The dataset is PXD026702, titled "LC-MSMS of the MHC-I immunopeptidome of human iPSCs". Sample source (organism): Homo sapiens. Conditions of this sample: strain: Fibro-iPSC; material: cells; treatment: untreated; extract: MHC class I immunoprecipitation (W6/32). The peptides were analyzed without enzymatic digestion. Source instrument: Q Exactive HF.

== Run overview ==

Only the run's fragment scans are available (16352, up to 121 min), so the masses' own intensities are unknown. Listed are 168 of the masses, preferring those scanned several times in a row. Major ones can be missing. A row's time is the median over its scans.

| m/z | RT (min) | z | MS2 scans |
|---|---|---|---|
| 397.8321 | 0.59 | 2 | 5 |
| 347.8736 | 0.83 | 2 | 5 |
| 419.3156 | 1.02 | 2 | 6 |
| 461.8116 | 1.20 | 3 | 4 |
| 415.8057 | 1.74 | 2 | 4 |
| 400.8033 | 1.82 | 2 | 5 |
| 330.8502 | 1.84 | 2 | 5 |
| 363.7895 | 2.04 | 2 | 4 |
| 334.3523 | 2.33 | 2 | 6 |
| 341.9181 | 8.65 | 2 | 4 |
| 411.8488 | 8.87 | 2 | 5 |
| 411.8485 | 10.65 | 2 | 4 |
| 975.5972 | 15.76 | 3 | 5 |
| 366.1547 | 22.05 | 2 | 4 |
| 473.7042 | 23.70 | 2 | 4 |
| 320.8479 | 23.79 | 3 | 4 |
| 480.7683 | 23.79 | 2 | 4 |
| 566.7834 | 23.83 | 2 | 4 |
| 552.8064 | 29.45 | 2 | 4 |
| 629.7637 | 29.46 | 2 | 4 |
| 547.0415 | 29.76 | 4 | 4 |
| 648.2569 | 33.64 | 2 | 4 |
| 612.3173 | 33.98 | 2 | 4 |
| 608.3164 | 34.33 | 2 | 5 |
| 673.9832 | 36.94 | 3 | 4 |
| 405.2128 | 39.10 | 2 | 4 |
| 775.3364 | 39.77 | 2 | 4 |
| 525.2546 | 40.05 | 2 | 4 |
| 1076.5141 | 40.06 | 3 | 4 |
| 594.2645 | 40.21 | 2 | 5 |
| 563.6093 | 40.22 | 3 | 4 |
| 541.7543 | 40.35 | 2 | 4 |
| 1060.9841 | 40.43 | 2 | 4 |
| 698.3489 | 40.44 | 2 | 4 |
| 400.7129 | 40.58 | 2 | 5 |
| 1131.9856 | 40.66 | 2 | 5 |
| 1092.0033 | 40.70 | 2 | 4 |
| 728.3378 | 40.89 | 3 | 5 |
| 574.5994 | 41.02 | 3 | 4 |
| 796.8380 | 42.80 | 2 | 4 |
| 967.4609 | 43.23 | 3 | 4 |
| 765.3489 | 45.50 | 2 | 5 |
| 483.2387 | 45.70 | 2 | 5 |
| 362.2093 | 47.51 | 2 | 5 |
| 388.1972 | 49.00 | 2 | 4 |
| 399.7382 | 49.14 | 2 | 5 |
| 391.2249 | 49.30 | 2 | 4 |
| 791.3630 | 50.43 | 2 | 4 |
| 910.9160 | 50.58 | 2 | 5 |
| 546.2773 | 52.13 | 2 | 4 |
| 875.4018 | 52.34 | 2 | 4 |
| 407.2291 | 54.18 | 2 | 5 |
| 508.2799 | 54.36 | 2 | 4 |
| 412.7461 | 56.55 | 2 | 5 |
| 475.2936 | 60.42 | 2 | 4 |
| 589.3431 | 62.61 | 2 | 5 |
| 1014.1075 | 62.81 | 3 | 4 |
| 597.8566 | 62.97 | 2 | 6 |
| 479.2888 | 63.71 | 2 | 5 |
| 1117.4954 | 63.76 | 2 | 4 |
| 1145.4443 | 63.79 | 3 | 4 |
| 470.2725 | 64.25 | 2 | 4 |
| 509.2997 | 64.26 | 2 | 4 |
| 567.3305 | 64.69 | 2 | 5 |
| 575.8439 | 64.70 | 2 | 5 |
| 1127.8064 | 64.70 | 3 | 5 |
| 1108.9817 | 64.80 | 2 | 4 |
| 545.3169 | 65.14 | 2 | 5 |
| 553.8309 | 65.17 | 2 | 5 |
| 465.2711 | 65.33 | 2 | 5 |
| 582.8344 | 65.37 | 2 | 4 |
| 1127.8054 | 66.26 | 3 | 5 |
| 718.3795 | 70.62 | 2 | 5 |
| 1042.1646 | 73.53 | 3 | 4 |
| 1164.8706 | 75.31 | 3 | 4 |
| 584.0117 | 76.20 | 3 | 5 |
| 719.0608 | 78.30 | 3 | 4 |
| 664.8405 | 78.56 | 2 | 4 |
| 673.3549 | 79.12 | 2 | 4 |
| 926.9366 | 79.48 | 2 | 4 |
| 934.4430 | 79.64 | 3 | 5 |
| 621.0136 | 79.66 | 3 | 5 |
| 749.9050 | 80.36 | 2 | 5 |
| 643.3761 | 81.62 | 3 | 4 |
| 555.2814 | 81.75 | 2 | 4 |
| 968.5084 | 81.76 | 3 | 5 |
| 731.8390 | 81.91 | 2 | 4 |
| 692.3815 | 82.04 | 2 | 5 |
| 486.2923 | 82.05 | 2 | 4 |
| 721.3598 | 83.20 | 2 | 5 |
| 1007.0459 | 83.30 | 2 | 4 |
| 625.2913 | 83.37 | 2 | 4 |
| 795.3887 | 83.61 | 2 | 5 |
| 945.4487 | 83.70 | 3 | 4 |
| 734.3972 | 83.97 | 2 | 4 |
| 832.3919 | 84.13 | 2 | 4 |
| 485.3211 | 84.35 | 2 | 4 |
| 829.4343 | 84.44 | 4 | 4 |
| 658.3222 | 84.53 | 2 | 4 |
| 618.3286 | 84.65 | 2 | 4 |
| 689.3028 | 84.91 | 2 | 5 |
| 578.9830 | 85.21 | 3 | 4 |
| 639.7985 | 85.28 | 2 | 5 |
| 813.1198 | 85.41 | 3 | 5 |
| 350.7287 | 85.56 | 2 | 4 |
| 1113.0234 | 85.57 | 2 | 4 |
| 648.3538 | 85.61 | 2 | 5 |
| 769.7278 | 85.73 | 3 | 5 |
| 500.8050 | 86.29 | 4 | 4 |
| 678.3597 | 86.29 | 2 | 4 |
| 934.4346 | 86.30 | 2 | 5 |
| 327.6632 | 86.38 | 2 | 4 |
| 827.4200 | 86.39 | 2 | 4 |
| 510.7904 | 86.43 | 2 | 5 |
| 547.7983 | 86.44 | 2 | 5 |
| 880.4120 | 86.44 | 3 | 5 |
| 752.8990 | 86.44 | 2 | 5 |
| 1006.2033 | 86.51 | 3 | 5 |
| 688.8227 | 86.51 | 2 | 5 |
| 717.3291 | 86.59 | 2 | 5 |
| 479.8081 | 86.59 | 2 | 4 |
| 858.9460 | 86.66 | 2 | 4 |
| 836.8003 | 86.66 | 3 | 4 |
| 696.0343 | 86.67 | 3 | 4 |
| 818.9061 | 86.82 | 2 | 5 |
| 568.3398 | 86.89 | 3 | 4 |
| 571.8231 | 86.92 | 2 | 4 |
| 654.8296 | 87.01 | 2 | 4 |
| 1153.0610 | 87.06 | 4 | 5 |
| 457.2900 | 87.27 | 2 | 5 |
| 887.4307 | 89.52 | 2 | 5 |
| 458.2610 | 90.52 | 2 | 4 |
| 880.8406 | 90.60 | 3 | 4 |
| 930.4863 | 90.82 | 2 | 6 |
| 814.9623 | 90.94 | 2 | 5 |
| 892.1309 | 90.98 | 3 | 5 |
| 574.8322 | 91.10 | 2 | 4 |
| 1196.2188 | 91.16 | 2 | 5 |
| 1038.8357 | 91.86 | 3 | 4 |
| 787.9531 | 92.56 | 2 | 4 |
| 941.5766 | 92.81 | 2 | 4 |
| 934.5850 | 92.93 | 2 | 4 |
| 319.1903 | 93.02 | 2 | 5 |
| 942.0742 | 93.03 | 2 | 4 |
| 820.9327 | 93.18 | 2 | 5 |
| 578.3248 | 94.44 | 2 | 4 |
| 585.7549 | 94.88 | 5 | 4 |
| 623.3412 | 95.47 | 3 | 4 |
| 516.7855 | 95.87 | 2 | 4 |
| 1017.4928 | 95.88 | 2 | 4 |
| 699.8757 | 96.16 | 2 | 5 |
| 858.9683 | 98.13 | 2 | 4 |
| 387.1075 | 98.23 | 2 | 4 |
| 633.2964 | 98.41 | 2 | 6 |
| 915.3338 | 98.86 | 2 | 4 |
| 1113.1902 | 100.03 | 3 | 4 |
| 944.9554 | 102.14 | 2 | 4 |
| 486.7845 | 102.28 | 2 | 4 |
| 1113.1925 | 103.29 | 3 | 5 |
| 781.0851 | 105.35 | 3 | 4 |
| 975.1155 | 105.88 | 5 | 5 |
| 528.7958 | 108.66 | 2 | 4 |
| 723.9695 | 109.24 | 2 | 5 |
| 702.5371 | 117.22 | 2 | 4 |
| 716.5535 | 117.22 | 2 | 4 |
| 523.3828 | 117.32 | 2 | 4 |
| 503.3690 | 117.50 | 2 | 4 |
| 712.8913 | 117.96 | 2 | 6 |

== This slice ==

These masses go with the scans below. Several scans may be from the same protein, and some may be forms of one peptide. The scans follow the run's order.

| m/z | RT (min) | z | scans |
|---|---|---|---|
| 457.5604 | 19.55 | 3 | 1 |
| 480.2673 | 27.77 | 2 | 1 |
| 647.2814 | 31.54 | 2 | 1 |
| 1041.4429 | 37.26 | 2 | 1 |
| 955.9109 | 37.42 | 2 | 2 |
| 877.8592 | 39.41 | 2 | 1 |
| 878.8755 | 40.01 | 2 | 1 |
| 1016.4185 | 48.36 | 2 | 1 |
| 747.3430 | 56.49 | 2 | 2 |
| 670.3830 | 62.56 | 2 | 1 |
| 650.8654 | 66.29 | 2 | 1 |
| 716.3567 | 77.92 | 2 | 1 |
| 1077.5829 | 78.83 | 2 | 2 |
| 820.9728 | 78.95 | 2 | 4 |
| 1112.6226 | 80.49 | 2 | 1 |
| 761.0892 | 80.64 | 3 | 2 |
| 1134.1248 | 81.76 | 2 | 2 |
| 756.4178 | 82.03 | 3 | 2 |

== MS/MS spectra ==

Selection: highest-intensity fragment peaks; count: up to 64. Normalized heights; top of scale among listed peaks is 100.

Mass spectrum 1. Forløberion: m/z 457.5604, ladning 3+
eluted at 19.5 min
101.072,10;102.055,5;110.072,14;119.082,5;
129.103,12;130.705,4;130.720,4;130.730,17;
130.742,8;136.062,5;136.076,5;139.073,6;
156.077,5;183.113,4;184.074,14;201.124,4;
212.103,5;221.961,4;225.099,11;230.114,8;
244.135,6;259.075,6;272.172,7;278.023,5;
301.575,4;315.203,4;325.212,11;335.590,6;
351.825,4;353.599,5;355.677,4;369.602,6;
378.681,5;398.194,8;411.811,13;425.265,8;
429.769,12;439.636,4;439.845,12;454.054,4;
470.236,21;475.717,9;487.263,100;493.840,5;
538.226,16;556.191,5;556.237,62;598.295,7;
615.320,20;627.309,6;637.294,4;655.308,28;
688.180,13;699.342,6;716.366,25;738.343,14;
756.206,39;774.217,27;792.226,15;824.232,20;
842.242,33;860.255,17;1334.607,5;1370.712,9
Fragment ions:
487.263 → y4
244.135 → y4^2
615.320 → y5 +Q
716.366 → y6 +T
225.099 → b2 +HS
556.237 → b5 +TTE
655.308 → b6 +V
378.681 → b7^2 +T
470.236 → y4-17
598.295 → y5-17
699.342 → y6-17
538.226 → b5-18
637.294 → b6-18
738.343 → b7-18
627.309 → a6
183.113 → internal-VT-18
201.124 → internal-VT
212.103 → internal-TQ-18
230.114 → internal-TQ
101.072 → imm(Q)
102.055 → imm(E)
110.072 → imm(H)
Proposed peptide: HSTTEVTQPRTN
Confidence: fairly confident, 90%
Could also be: nothing close

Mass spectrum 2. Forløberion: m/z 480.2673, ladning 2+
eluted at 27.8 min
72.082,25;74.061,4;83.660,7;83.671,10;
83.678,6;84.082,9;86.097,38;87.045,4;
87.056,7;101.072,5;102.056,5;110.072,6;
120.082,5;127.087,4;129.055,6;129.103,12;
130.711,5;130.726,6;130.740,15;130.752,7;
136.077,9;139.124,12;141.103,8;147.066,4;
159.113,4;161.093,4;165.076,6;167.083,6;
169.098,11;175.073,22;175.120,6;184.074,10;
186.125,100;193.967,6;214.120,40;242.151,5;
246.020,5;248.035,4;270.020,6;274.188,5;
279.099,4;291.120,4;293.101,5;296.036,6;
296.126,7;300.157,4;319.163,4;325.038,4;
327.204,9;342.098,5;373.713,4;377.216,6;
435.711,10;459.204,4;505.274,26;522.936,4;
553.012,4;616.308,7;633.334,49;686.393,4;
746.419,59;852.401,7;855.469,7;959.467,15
Fragment ions:
175.120 → y1 +R
377.216 → y3 +TT
505.274 → y4 +Q
633.334 → y5 +Q
746.419 → y6 +I
373.713 → y6^2
214.120 → b2 +NV
327.204 → b3 +I
616.308 → y5-17
87.056 → a1
186.125 → a2
242.151 → internal-IQ
72.082 → imm(V)
74.061 → imm(T)
86.097 → imm(L/I)
101.072 → imm(Q)
Proposed peptide: NVIQQTTR
Confidence: confident, 99%
Could also be: nothing close

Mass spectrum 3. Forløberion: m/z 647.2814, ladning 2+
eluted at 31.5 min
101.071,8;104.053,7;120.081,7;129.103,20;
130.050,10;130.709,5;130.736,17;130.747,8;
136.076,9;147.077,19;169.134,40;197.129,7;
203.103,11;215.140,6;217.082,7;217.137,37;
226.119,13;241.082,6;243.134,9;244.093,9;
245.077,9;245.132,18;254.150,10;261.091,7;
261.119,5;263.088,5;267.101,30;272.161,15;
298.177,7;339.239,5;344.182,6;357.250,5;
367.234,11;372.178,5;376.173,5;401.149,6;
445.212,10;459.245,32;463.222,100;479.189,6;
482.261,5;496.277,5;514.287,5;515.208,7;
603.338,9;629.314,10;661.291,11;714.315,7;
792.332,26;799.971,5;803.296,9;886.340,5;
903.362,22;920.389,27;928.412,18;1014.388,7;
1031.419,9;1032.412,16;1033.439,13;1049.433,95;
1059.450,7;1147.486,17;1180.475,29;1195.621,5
Fragment ions:
147.077 → y1 +Q
261.119 → y2 +N
661.291 → y5 +RDE
792.332 → y6 +M
920.389 → y7 +Q
1049.433 → y8 +E
1180.475 → y9 +M
245.132 → b2 +IM
1033.439 → b8
1147.486 → b9 +N
130.050 → y1-17
244.093 → y2-17
903.362 → y7-17
1031.419 → y8-18
1032.412 → y8-17
217.137 → a2
217.082 → internal-DE-28
245.077 → internal-DE
261.091 → internal-ME
101.071 → imm(Q)
104.053 → imm(M)
Proposed peptide: IMEQMRDENQ
Confidence: confident, 99%
Could also be: nothing close

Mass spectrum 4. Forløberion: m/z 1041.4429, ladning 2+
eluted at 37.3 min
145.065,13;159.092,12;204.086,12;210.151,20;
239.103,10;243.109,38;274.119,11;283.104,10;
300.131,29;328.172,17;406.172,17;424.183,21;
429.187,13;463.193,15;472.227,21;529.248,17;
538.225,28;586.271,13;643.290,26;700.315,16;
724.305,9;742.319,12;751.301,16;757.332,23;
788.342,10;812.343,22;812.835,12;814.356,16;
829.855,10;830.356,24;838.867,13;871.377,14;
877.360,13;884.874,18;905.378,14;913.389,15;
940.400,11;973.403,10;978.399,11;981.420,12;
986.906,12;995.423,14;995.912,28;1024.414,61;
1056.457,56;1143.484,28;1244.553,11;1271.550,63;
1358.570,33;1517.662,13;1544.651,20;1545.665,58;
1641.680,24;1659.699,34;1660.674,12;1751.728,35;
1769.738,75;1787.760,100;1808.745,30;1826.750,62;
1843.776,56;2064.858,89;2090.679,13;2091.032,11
Fragment ions:
239.103 → y2 +YG
424.183 → y4 +QG
538.225 → y5 +N
724.305 → y6 +W
328.172 → b3 +GNR
472.227 → b5 +GS
529.248 → b6 +G
586.271 → b7 +G
643.290 → b8 +G
700.315 → b9 +G
757.332 → b10 +G
814.356 → b11 +G
871.377 → b12 +G
1056.457 → b14 +GQ
1143.484 → b15 +S
1271.550 → b16 +Q
1358.570 → b17 +S
1544.651 → b18 +W
829.855 → b19^2 +N
1843.776 → b21 +QG
406.172 → y4-18
1641.680 → b19-17
1769.738 → b20-17
884.874 → b20-18^2
1826.750 → b21-17
913.389 → b21-18^2
995.423 → b22-17^2
243.109 → internal-NQ
274.119 → internal-SW
300.131 → internal-NQG
429.187 → internal-WNQ
463.193 → internal-NQGY
159.092 → imm(W)
Proposed peptide: GNRGSGGGGGGGGQSQSWNQGYG
Confidence: confident, 99%
Could also be: nothing close

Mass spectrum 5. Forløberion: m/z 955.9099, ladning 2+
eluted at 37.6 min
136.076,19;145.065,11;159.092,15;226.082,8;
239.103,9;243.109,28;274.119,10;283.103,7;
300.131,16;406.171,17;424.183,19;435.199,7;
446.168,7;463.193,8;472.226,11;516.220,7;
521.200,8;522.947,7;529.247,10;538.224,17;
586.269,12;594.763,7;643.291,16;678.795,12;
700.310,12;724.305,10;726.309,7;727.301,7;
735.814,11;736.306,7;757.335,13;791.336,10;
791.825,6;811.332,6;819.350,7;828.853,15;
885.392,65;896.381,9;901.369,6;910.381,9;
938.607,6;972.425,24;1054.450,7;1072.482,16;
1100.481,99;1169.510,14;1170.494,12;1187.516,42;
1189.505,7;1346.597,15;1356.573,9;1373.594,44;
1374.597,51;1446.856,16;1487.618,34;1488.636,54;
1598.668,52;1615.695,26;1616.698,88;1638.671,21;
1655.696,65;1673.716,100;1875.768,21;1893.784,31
Against scan 4, this peptide measures about 171.07 Da lighter. Shared peaks include scan 4's y2, y4, y5 and y6. Shifted by that mass: that scan's b8 to 472.226 (b6 here), b9 to 529.247 (b7 here), b10 to 586.269 (b8 here), b11 to 643.291 (b9 here), b12 to 700.310 (b10 here).
Fragment ions:
239.103 → y2 +YG
424.183 → y4 +QG
538.224 → y5 +N
724.305 → y6 +W
811.332 → y7 +S
472.226 → b6
529.247 → b7 +G
586.269 → b8 +G
643.291 → b9 +G
700.310 → b10 +G
757.335 → b11 +G
885.392 → b12 +Q
972.425 → b13 +S
1100.481 → b14 +Q
1187.516 → b15 +S
1373.594 → b16 +W
1615.695 → b18 +NQ
406.171 → y4-18
521.200 → y5-17
1169.510 → b15-18
1170.494 → b15-17
1356.573 → b16-17
735.814 → b17-17^2
1598.668 → b18-17
1655.696 → b19-17
1072.482 → a14
243.109 → internal-NQ
274.119 → internal-SW
300.131 → internal-NQG
463.193 → internal-NQGY
516.220 → internal-QSWN
136.076 → imm(Y)
159.092 → imm(W)
1374.597 → b16 M+1
Proposed peptide: RGSGGGGGGGGQSQSWNQGYG
Confidence: confident, 99%
Could also be: nothing close

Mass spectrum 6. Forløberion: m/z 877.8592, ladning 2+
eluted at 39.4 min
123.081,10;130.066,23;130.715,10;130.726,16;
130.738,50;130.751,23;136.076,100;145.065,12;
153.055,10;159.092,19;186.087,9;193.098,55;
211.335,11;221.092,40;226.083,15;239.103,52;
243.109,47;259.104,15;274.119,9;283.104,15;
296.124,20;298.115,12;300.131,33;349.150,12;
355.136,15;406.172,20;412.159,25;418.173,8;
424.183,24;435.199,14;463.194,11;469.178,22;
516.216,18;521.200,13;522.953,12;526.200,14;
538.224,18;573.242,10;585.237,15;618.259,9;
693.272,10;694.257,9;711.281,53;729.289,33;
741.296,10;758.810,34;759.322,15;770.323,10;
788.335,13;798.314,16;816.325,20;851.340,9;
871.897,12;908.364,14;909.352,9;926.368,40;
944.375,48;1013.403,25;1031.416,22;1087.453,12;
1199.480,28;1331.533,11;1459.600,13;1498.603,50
Against scan 5, the neutral mass is about 156.10 Da lighter. The peaks in common include that scan's y2, y4 and y5. Shifted by that mass: scan 5's b12 to 729.289 (b11 here), b13 to 816.325 (b12 here), b14 to 944.375 (b13 here), b15 to 1031.416 (b14 here), b18 to 1459.600 (b17 here).
Fragment ions:
239.103 → y2 +YG
296.124 → y3 +G
424.183 → y4 +Q
538.224 → y5 +N
259.104 → b4
729.289 → b11
816.325 → b12 +S
944.375 → b13 +Q
1031.416 → b14 +S
1331.533 → b16 +WN
1459.600 → b17 +Q
221.092 → y2-18
406.172 → y4-18
521.200 → y5-17
298.115 → b5-18
355.136 → b6-18
412.159 → b7-18
469.178 → b8-18
526.200 → b9-18
711.281 → b11-18
798.314 → b12-18
926.368 → b13-18
1013.403 → b14-18
1199.480 → b15-18
1498.603 → b18-18
186.087 → internal-GQ
243.109 → internal-NQ
274.119 → internal-SW
300.131 → internal-NQG
349.150 → internal-QGY
463.194 → internal-NQGY
136.076 → imm(Y)
159.092 → imm(W)
Proposed peptide: GSGGGGGGGGQSQSWNQGYG
Confidence: fairly confident, 90%
Could also be: nothing close

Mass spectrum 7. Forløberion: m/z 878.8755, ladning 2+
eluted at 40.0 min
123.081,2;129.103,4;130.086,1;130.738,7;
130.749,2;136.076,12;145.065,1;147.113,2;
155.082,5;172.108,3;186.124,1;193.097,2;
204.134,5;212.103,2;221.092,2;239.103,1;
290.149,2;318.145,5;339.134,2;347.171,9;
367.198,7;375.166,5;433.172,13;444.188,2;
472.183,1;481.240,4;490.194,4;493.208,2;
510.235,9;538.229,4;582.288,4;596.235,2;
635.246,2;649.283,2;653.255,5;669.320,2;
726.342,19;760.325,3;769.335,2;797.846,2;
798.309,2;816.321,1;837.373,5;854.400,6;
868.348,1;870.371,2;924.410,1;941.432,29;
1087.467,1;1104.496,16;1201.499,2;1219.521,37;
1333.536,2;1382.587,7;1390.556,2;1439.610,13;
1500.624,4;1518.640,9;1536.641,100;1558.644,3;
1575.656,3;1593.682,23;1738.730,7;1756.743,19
Fragment ions:
147.113 → y1 +K
204.134 → y2 +G
367.198 → y3 +Y
481.240 → y4 +N
582.288 → y5 +T
669.320 → y6 +S
726.342 → y7 +G
854.400 → y8 +Q
941.432 → y9 +S
1104.496 → y10 +Y
1219.521 → y11 +D
1382.587 → y12 +Y
1439.610 → y13 +G
1593.682 → y15 +GP
221.092 → b2 +YG
318.145 → b3 +P
375.166 → b4 +G
538.229 → b5 +Y
653.255 → b6 +D
816.321 → b7 +Y
1390.556 → b13
129.103 → y1-18
130.086 → y1-17
186.124 → y2-18
837.373 → y8-17
924.410 → y9-17
1087.467 → y10-17
1518.640 → y14-18
760.325 → y14-17^2
635.246 → b6-18
798.309 → b7-18
193.097 → a2
290.149 → a3
347.171 → a4
510.235 → a5
870.371 → precursor-17^2
1756.743 → precursor
155.082 → internal-GP
212.103 → internal-GPG
433.172 → internal-PGYD
596.235 → internal-PGYDY
136.076 → imm(Y)
Proposed peptide: YGPGYDYSQGSTNYGK
Confidence: confident, 99%
Could also be: nothing close

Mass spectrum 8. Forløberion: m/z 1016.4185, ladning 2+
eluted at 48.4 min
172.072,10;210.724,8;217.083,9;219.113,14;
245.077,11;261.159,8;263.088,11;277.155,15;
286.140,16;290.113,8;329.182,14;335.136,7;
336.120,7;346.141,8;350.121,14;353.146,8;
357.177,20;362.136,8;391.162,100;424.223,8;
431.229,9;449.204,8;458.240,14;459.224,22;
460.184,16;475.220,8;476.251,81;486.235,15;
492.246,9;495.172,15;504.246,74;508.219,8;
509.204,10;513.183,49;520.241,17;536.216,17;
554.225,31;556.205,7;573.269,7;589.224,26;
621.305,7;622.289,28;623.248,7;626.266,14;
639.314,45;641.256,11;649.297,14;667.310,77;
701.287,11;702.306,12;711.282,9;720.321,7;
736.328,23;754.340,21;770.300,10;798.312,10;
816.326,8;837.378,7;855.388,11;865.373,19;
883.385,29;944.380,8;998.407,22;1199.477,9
Compared with scan 6, the neutral mass is about 277.12 Da heavier. Recurring here: that scan's b12 and b13. Shifted by that mass: that scan's y4 to 701.287 (y6 here).
Fragment ions:
353.146 → y3 +GNY
701.287 → y6 +QGY
816.326 → b12
944.380 → b13 +Q
335.136 → y3-18
336.120 → y3-17
556.205 → y5-17
711.282 → b11-18
798.312 → b12-18
1199.477 → b15-18
Proposed peptide: GSGGGGGGGGQSQSWNQGYGNY
Confidence: tentative, 60%
Could also be: nothing close

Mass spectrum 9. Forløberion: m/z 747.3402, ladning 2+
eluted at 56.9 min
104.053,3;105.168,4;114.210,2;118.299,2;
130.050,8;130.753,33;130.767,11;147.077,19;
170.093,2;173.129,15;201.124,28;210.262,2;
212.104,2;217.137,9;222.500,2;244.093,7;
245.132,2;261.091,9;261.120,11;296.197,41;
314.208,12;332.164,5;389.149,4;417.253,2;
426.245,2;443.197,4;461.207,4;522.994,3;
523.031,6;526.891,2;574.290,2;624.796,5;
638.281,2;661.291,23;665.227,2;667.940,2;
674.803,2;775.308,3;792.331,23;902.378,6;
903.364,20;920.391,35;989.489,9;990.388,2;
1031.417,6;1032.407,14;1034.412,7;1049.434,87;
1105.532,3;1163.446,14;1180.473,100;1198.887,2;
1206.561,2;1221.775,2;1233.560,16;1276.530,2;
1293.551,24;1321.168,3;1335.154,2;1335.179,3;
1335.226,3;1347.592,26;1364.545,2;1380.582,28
Relative to scan 3, this peptide measures about 200.12 Da heavier. The peaks in common include scan 3's y1, y2, y5, y6, y7, y8 and y9. Shifted by that mass: scan 3's b8 to 1233.560 (b10 here), b9 to 1347.592 (b11 here).
Fragment ions:
147.077 → y1 +Q
261.120 → y2 +N
661.291 → y5 +RDE
792.331 → y6 +M
920.391 → y7 +Q
1049.434 → y8 +E
1180.473 → y9 +M
1293.551 → y10 +I
1380.582 → y11 +S
201.124 → b2 +IS
314.208 → b3 +I
574.290 → b5 +ME
989.489 → b8 +QMR
1233.560 → b10 +DE
1347.592 → b11 +N
130.050 → y1-17
244.093 → y2-17
775.308 → y6-17
902.378 → y7-18
903.364 → y7-17
1031.417 → y8-18
1032.407 → y8-17
1163.446 → y9-17
1276.530 → y10-17
638.281 → y10-18^2
296.197 → b3-18
173.129 → a2
217.137 → internal-IM-28
245.132 → internal-IM
261.091 → internal-ME
332.164 → internal-SIM
389.149 → internal-MEQ
461.207 → internal-SIME
104.053 → imm(M)
Proposed peptide: ISIMEQMRDENQ
Confidence: confident, 99%
Could also be: nothing close

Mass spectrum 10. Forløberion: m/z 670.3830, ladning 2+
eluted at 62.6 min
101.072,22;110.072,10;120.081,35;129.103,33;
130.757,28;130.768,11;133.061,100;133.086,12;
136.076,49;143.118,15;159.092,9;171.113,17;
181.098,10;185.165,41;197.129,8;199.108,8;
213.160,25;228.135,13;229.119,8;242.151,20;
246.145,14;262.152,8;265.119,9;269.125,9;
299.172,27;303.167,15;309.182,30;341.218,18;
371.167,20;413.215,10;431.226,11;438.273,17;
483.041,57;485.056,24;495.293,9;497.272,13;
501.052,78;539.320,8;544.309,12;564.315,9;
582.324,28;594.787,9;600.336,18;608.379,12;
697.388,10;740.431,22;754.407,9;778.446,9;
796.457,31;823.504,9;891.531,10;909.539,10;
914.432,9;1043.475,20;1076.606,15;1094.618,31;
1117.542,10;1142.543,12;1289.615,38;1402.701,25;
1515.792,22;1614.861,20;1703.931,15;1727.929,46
Fragment ions:
133.061 → y1 +N
246.145 → y2 +L
303.167 → y3 +G
431.226 → y4 +Q
544.309 → y5 +L
740.431 → y7 +PV
213.160 → b2 +LV
341.218 → b3 +Q
600.336 → b6 +GTT
697.388 → b7 +P
796.457 → b8 +V
909.539 → b9 +L
1094.618 → b11 +QG
228.135 → y2-18
229.119 → y2-17
413.215 → y4-18
582.324 → b6-18
778.446 → b8-18
891.531 → b9-18
1076.606 → b11-18
185.165 → a2
299.172 → internal-LQG
438.273 → internal-PVLQ
495.293 → internal-PVLQG
608.379 → internal-PVLQGL
101.072 → imm(Q)
Proposed peptide: LVQGTTPVLQGLN
Confidence: confident, 99%
Could also be: nothing close

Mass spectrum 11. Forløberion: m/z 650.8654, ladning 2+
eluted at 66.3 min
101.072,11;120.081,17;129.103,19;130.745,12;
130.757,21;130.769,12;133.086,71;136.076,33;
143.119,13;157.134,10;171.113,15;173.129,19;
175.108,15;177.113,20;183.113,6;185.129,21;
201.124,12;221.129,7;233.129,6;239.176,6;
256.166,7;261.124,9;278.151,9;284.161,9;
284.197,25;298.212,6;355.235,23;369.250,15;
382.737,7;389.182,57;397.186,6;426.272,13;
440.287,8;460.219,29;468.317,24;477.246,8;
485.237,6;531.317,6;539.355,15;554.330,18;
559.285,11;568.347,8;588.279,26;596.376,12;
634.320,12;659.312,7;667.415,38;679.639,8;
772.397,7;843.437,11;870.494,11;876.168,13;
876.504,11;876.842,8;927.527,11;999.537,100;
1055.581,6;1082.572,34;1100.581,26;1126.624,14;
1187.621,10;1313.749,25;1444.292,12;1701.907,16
Fragment ions:
175.108 → y2 +VG
634.320 → y6
185.129 → b2 +LA
284.197 → b3 +V
355.235 → b4 +A
468.317 → b5 +L
539.355 → b6 +A
596.376 → b7 +G
667.415 → b8 +A
927.527 → b10 +PY
1055.581 → b11 +Q
1126.624 → b12 +A
157.134 → a2
256.166 → internal-ALA
389.182 → internal-PYQ
460.219 → internal-APYQ
559.285 → internal-PYQAV
101.072 → imm(Q)
136.076 → imm(Y)
Proposed peptide: LAVALAGAPYQAVG
Confidence: confident, 99%
Could also be: nothing close

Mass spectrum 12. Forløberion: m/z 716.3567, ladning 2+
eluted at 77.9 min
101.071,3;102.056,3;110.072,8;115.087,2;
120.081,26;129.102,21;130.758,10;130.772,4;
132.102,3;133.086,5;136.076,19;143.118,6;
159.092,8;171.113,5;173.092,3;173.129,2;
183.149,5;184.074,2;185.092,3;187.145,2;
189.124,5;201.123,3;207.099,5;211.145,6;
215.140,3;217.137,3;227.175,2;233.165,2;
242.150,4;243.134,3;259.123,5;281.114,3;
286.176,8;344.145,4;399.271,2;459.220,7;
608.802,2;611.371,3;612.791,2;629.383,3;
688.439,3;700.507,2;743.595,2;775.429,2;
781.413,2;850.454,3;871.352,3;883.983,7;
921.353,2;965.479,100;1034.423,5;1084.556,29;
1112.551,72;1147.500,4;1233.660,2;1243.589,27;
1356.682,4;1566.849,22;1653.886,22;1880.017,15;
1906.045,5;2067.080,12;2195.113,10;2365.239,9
Fragment ions:
189.124 → y2 +LG
185.092 → b2 +(ac)-AA
850.454 → b8
965.479 → b9 +D
1112.551 → b10 +F
1243.589 → b11 +M
1356.682 → b12 +L
171.113 → y2-18
1084.556 → a10
187.145 → internal-TL-28
215.140 → internal-TL
110.072 → imm(H)
120.081 → imm(F)
Proposed peptide: (ac)-AAARHSTLDFMLG
Confidence: confident, 99%
Could also be: nothing close

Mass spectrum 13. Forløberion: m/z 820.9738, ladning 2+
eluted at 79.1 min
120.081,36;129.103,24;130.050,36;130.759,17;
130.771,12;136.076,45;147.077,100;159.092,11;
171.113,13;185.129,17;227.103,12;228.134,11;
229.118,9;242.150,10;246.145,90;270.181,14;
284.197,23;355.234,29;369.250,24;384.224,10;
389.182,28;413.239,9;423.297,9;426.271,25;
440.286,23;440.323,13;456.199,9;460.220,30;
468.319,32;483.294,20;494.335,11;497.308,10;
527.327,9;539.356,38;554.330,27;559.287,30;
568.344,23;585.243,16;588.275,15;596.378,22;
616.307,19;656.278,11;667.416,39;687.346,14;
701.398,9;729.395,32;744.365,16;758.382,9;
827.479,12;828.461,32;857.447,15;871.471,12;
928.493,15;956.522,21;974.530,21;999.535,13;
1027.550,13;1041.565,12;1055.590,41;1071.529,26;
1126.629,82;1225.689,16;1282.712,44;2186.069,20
Compared with scan 11, this peptide measures about 340.22 Da heavier. Shared peaks include that scan's b3, b4, b5, b6, b7, b8, b11 and b12. Moved by the same mass: scan 11's y6 to 974.530 (y9 here).
Fragment ions:
147.077 → y1 +Q
246.145 → y2 +V
974.530 → y9
185.129 → b2 +LA
284.197 → b3 +V
355.234 → b4 +A
468.319 → b5 +L
539.356 → b6 +A
596.378 → b7 +G
667.416 → b8 +A
1055.590 → b11 +PYQ
1126.629 → b12 +A
1225.689 → b13 +V
1282.712 → b14 +G
130.050 → y1-17
228.134 → y2-18
229.118 → y2-17
440.323 → a5
171.113 → internal-AV
242.150 → internal-AVA
270.181 → internal-VGL
369.250 → internal-VGLV
389.182 → internal-PYQ
460.220 → internal-APYQ
559.287 → internal-PYQAV
616.307 → internal-PYQAVG
136.076 → imm(Y)
Proposed peptide: LAVALAGAPYQAVGLVQ
Confidence: confident, 99%
Could also be: nothing close

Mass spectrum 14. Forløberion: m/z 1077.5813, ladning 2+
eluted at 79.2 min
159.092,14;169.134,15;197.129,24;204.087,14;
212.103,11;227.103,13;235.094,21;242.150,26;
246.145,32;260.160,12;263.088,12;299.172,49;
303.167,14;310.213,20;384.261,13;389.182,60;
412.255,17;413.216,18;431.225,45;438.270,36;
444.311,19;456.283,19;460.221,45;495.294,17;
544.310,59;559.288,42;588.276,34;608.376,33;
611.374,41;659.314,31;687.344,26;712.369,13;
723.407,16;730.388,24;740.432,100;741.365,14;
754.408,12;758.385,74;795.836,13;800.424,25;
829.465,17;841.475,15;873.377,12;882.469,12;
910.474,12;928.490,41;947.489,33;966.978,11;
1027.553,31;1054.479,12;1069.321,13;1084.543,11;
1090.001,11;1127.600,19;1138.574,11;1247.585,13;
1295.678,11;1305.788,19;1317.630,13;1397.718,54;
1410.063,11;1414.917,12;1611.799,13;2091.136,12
Compared with scan 10, the neutral mass is about 814.40 Da heavier. Recurring here: scan 10's y2, y3, y4, y5 and y7. Moved by the same mass: that scan's b2 to 1027.553 (b11 here).
Fragment ions:
246.145 → y2 +LN
303.167 → y3 +G
431.225 → y4 +Q
544.310 → y5 +L
740.432 → y7 +PV
841.475 → y8 +T
1127.600 → y11 +QGT
460.221 → b5
588.276 → b6 +Q
659.314 → b7 +A
758.385 → b8 +V
928.490 → b10 +GL
1027.553 → b11 +V
413.216 → y4-18
723.407 → y7-17
741.365 → b8-17
910.474 → b10-18
1295.678 → b14-18
1397.718 → b15-17
730.388 → a8
169.134 → internal-PV-28
197.129 → internal-PV
242.150 → internal-LQ
299.172 → internal-QAV
310.213 → internal-PVL
389.182 → internal-PYQ
412.255 → internal-LQGL
438.270 → internal-PVLQ
495.294 → internal-PVLQG
559.288 → internal-PYQAV
608.376 → internal-PVLQGL
Proposed peptide: AGAPYQAVGLVQGTTPVLQGLN
Confidence: confident, 99%
Could also be: nothing close

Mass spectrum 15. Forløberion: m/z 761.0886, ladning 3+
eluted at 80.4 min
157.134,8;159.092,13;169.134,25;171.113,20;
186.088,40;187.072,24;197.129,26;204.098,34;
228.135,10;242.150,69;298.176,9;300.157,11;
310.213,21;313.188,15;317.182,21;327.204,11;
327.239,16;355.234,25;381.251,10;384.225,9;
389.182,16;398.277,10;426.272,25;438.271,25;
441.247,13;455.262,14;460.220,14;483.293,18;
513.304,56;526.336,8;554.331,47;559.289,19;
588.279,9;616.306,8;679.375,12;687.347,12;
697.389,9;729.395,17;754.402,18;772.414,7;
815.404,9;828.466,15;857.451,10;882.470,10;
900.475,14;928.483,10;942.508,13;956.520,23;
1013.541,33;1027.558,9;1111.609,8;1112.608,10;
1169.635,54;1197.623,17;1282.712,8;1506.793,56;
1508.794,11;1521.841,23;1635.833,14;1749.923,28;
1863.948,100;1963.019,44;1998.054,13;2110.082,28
Fragment ions:
204.098 → y2 +QG
317.182 → y3 +L
513.304 → y5 +PV
772.414 → y8 +GTT
900.475 → y9 +Q
171.113 → b2 +AV
242.150 → b3 +A
355.234 → b4 +L
426.272 → b5 +A
483.293 → b6 +G
554.331 → b7 +A
942.508 → b10 +PYQ
1013.541 → b11 +A
1112.608 → b12 +V
1169.635 → b13 +G
1282.712 → b14 +L
186.088 → y2-18
187.072 → y2-17
300.157 → y3-17
697.389 → y7-18
882.470 → y9-18
327.239 → a4
398.277 → a5
526.336 → a7
228.135 → internal-AVG
298.176 → internal-TPV
310.213 → internal-PVL
313.188 → internal-ALAG
389.182 → internal-PYQ
438.271 → internal-PVLQ
460.220 → internal-APYQ
559.289 → internal-PYQAV
616.306 → internal-PYQAVG
Proposed peptide: AVALAGAPYQAVGLVQGTTPVLQG
Confidence: confident, 99%
Could also be: nothing close

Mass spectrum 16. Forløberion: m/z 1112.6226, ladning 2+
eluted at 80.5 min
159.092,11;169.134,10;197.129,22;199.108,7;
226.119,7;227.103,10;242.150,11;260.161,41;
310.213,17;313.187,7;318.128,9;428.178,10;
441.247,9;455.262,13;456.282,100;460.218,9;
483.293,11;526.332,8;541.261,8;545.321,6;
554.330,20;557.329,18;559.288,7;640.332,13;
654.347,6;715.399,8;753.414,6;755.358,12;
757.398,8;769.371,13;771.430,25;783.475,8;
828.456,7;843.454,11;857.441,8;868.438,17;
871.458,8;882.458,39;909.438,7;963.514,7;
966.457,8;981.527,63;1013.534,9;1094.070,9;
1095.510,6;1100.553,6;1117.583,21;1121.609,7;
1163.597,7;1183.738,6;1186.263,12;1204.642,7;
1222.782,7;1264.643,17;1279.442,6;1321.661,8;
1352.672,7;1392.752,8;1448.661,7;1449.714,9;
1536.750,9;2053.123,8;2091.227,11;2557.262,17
Against scan 15, the neutral mass is about 57.01 Da lighter. The peaks in common include scan 15's b3, b6, b7 and b11. Moved by the same mass: that scan's y5 to 456.282 (y4 here), y8 to 715.399 (y7 here), y9 to 843.454 (y8 here).
Fragment ions:
260.161 → y2 +LQ
456.282 → y4 +PV
557.329 → y5 +T
715.399 → y7 +GT
843.454 → y8 +Q
242.150 → b3 +AVA
483.293 → b6 +LAG
554.330 → b7 +A
1013.534 → b11
526.332 → a7
226.119 → internal-GAP
310.213 → internal-PVL
313.187 → internal-ALAG
460.218 → internal-APYQ
559.288 → internal-PYQAV
Proposed peptide: AVALAGAPYQAVGLVQGTTPVLQ
Confidence: fairly confident, 90%
Could also be: nothing close

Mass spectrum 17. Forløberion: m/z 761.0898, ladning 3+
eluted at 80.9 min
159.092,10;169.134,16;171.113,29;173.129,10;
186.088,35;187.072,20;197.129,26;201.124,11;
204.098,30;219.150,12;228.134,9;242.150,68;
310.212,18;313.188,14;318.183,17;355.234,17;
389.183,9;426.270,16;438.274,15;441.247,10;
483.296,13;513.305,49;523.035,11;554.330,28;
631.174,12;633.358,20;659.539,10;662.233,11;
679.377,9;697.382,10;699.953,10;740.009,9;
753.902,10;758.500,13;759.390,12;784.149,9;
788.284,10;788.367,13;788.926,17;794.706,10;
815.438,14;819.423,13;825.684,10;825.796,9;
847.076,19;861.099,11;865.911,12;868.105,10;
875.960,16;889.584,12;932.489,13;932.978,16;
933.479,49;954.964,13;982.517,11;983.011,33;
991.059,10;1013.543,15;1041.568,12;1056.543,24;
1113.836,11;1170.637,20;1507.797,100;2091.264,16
Same precursor as scan 15 and at about the same time. Shared peaks include scan 15's b3, b4, b5, b6, b7, b11, y2 and y5.
Fragment ions:
204.098 → y2 +QG
513.305 → y5 +PVL
171.113 → b2 +AV
242.150 → b3 +A
355.234 → b4 +L
426.270 → b5 +A
483.296 → b6 +G
554.330 → b7 +A
1013.543 → b11
186.088 → y2-18
187.072 → y2-17
697.382 → y7-18
982.517 → y10-17
228.134 → internal-AVG
310.212 → internal-PVL
313.188 → internal-ALAG
389.183 → internal-PYQ
438.274 → internal-PVLQ
Proposed peptide: AVALAGAPYQAVGLVQGTTPVLQG
Confidence: fairly confident, 90%
Could also be: nothing close

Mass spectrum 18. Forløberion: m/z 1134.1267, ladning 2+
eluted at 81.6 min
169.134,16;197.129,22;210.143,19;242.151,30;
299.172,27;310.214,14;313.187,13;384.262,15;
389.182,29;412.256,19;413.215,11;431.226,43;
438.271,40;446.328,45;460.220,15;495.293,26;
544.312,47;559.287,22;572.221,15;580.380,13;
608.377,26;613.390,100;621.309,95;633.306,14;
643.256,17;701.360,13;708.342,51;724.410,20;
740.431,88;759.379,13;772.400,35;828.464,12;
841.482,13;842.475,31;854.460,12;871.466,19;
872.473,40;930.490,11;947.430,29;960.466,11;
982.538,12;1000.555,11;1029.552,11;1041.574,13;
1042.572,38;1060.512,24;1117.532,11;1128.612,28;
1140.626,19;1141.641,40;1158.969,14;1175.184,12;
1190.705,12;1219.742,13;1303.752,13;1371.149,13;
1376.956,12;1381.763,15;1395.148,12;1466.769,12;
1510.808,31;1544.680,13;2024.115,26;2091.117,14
Against scan 14, the neutral mass is about 113.09 Da heavier. The peaks in common include scan 14's y4, y5, y7 and y8. Shifted by that mass: scan 14's b6 to 701.360 (b7 here), b7 to 772.400 (b8 here), b8 to 871.466 (b9 here), b10 to 1041.574 (b11 here), b11 to 1140.626 (b12 here).
Fragment ions:
431.226 → y4
544.312 → y5 +L
740.431 → y7 +PV
841.482 → y8 +T
242.151 → b3 +LAG
313.187 → b4 +A
701.360 → b7 +PYQ
772.400 → b8 +A
871.466 → b9 +V
1041.574 → b11 +GL
1140.626 → b12 +V
413.215 → y4-18
1510.808 → b16-17
299.172 → internal-QAV
310.214 → internal-PVL
389.182 → internal-PYQ
412.256 → internal-LQGL
438.271 → internal-PVLQ
460.220 → internal-APYQ
495.293 → internal-PVLQG
559.287 → internal-PYQAV
608.377 → internal-PVLQGL
Proposed peptide: LAGAPYQAVGLVQGTTPVLQGLN
Confidence: confident, 99%
Could also be: nothing close

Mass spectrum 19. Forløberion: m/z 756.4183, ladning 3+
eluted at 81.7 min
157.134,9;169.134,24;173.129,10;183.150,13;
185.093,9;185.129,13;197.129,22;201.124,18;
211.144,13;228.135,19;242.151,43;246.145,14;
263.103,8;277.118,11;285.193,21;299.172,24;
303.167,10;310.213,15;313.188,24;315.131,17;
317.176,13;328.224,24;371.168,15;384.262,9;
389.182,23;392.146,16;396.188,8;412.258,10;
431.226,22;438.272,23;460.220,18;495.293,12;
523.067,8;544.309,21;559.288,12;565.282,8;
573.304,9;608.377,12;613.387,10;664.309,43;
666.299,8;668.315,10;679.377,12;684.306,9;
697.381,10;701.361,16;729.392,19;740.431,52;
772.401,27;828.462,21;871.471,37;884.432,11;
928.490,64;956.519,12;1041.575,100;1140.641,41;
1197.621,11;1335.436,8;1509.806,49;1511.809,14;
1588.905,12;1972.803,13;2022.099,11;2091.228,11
The same neutral mass as scan 18, in a different charge state and at about the same time. Recurring here: scan 18's b7, b8, b9, b11, b12, y4, y5 and y7.
Fragment ions:
246.145 → y2 +LN
303.167 → y3 +G
431.226 → y4 +Q
544.309 → y5 +L
740.431 → y7 +PV
185.129 → b2 +LA
242.151 → b3 +G
313.188 → b4 +A
573.304 → b6 +PY
701.361 → b7 +Q
772.401 → b8 +A
871.471 → b9 +V
928.490 → b10 +G
1041.575 → b11 +L
1140.641 → b12 +V
2022.099 → b21
228.135 → y2-18
1509.806 → b16-18
157.134 → a2
285.193 → a4
169.134 → internal-PV-28
197.129 → internal-PV
299.172 → internal-QAV
310.213 → internal-PVL
389.182 → internal-PYQ
412.258 → internal-LQGL
438.272 → internal-PVLQ
460.220 → internal-APYQ
495.293 → internal-PVLQG
559.288 → internal-PYQAV
608.377 → internal-PVLQGL
Proposed peptide: LAGAPYQAVGLVQGTTPVLQGLN
Confidence: confident, 99%
Could also be: nothing close

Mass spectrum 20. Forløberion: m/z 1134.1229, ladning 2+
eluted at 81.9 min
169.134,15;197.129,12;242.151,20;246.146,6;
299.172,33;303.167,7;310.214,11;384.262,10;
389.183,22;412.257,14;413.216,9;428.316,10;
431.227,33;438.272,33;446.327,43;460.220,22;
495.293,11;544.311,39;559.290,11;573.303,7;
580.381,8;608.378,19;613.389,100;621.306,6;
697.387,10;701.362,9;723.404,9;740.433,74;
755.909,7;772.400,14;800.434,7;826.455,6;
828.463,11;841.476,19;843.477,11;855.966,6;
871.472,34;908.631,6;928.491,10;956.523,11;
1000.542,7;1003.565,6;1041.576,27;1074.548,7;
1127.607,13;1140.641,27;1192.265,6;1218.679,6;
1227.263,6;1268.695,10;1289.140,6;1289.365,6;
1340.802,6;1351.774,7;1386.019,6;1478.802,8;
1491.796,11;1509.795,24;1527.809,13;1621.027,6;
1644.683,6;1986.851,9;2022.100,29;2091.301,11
Same neutral mass as scan 19, at another charge and at about the same time. Shared peaks include scan 19's b11, b12, b21, y2, y3, y4, y5 and y7.
Fragment ions:
246.146 → y2 +LN
303.167 → y3 +G
431.227 → y4 +Q
544.311 → y5 +L
740.433 → y7 +PV
841.476 → y8 +T
1127.607 → y11 +QGT
242.151 → b3 +LAG
573.303 → b6 +APY
701.362 → b7 +Q
772.400 → b8 +A
871.472 → b9 +V
928.491 → b10 +G
1041.576 → b11 +L
1140.641 → b12 +V
1268.695 → b13 +Q
1527.809 → b16 +GTT
2022.100 → b21
413.216 → y4-18
723.404 → y7-17
1509.795 → b16-18
843.477 → a9
169.134 → internal-PV-28
197.129 → internal-PV
299.172 → internal-QAV
310.214 → internal-PVL
389.183 → internal-PYQ
412.257 → internal-LQGL
438.272 → internal-PVLQ
460.220 → internal-APYQ
495.293 → internal-PVLQG
559.290 → internal-PYQAV
608.378 → internal-PVLQGL
Proposed peptide: LAGAPYQAVGLVQGTTPVLQGLN
Confidence: confident, 99%
Could also be: nothing close

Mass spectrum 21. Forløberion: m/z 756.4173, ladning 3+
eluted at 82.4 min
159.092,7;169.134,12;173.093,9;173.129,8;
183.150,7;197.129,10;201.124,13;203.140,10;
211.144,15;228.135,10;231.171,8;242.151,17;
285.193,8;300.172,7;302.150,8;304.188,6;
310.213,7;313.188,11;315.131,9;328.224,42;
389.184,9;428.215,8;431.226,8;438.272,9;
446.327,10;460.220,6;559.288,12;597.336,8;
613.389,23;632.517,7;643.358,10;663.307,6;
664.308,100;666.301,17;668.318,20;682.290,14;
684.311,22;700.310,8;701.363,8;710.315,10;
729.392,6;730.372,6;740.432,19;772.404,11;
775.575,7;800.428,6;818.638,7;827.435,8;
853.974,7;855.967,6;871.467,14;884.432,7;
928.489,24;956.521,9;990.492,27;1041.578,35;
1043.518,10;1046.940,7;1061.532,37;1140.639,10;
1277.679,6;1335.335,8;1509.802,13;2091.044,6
Same neutral mass as scan 20, in a different charge state and at about the same time. The peaks in common include that scan's b7, b8, b9, b10, b11, b12, y4 and y7.
Fragment ions:
431.226 → y4
740.432 → y7 +PVL
242.151 → b3 +LAG
313.188 → b4 +A
701.363 → b7 +PYQ
772.404 → b8 +A
871.467 → b9 +V
928.489 → b10 +G
1041.578 → b11 +L
1140.639 → b12 +V
228.135 → y2-18
1509.802 → b16-18
285.193 → a4
310.213 → internal-PVL
389.184 → internal-PYQ
438.272 → internal-PVLQ
460.220 → internal-APYQ
559.288 → internal-PYQAV
Proposed peptide: LAGAPYQAVGLVQGTTPVLQGLN
Confidence: fairly confident, 90%
Could also be: nothing close

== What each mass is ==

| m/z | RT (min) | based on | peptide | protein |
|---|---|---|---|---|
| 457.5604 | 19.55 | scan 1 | HSTTEVTQPRTN | GTF2I |
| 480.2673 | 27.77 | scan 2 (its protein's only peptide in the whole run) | NVIQQTTR | NANOG (or a close relative) (rests on one peptide) |
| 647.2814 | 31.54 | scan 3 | IMEQMRDENQ | IP6K1 |
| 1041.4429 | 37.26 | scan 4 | GNRGSGGGGGGGGQSQSWNQGYG | HNRNPAB |
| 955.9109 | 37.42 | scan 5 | RGSGGGGGGGGQSQSWNQGYG | HNRNPAB |
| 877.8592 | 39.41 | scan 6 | GSGGGGGGGGQSQSWNQGYG | HNRNPAB |
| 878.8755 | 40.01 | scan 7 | YGPGYDYSQGSTNYGK | HNRNPAB |
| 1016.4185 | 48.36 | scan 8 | GSGGGGGGGGQSQSWNQGYGNY (uncertain) | HNRNPAB, if the peptide is right |
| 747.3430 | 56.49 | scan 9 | ISIMEQMRDENQ | IP6K1 |
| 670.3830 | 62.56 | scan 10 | LVQGTTPVLQGLN | PHGDH |
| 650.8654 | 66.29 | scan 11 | LAVALAGAPYQAVG | PHGDH |
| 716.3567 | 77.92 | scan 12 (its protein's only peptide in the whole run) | (ac)-AAARHSTLDFMLG | SMS (rests on one peptide) |
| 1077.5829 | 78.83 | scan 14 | AGAPYQAVGLVQGTTPVLQGLN | PHGDH |
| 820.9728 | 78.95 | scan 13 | LAVALAGAPYQAVGLVQ | PHGDH |
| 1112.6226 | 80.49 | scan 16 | AVALAGAPYQAVGLVQGTTPVLQ | PHGDH |
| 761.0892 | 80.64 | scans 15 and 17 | AVALAGAPYQAVGLVQGTTPVLQG | PHGDH |
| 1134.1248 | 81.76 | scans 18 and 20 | LAGAPYQAVGLVQGTTPVLQGLN | PHGDH |
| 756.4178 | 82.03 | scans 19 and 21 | LAGAPYQAVGLVQGTTPVLQGLN | PHGDH |

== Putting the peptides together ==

- Scans 3 and 9: 2 peptides of Inositol hexakisphosphate kinase 1 (IP6K1, Q92551). These scans cover residues 430-441 of its 441 residues.
- Scans 4, 5, 6 and 7: 4 peptides of Heterogeneous nuclear ribonucleoprotein A/B (HNRNPAB, Q99729). These scans cover residues 251-273 and 303-318 of its 332 residues. Scan 8 may belong here too.
- Scans 10, 11, 13, 14, 15, 16, 17, 18, 19, 20 and 21: 7 peptides of D-3-phosphoglycerate dehydrogenase (PHGDH, O43175). These scans cover residues 423-449 of its 533 residues.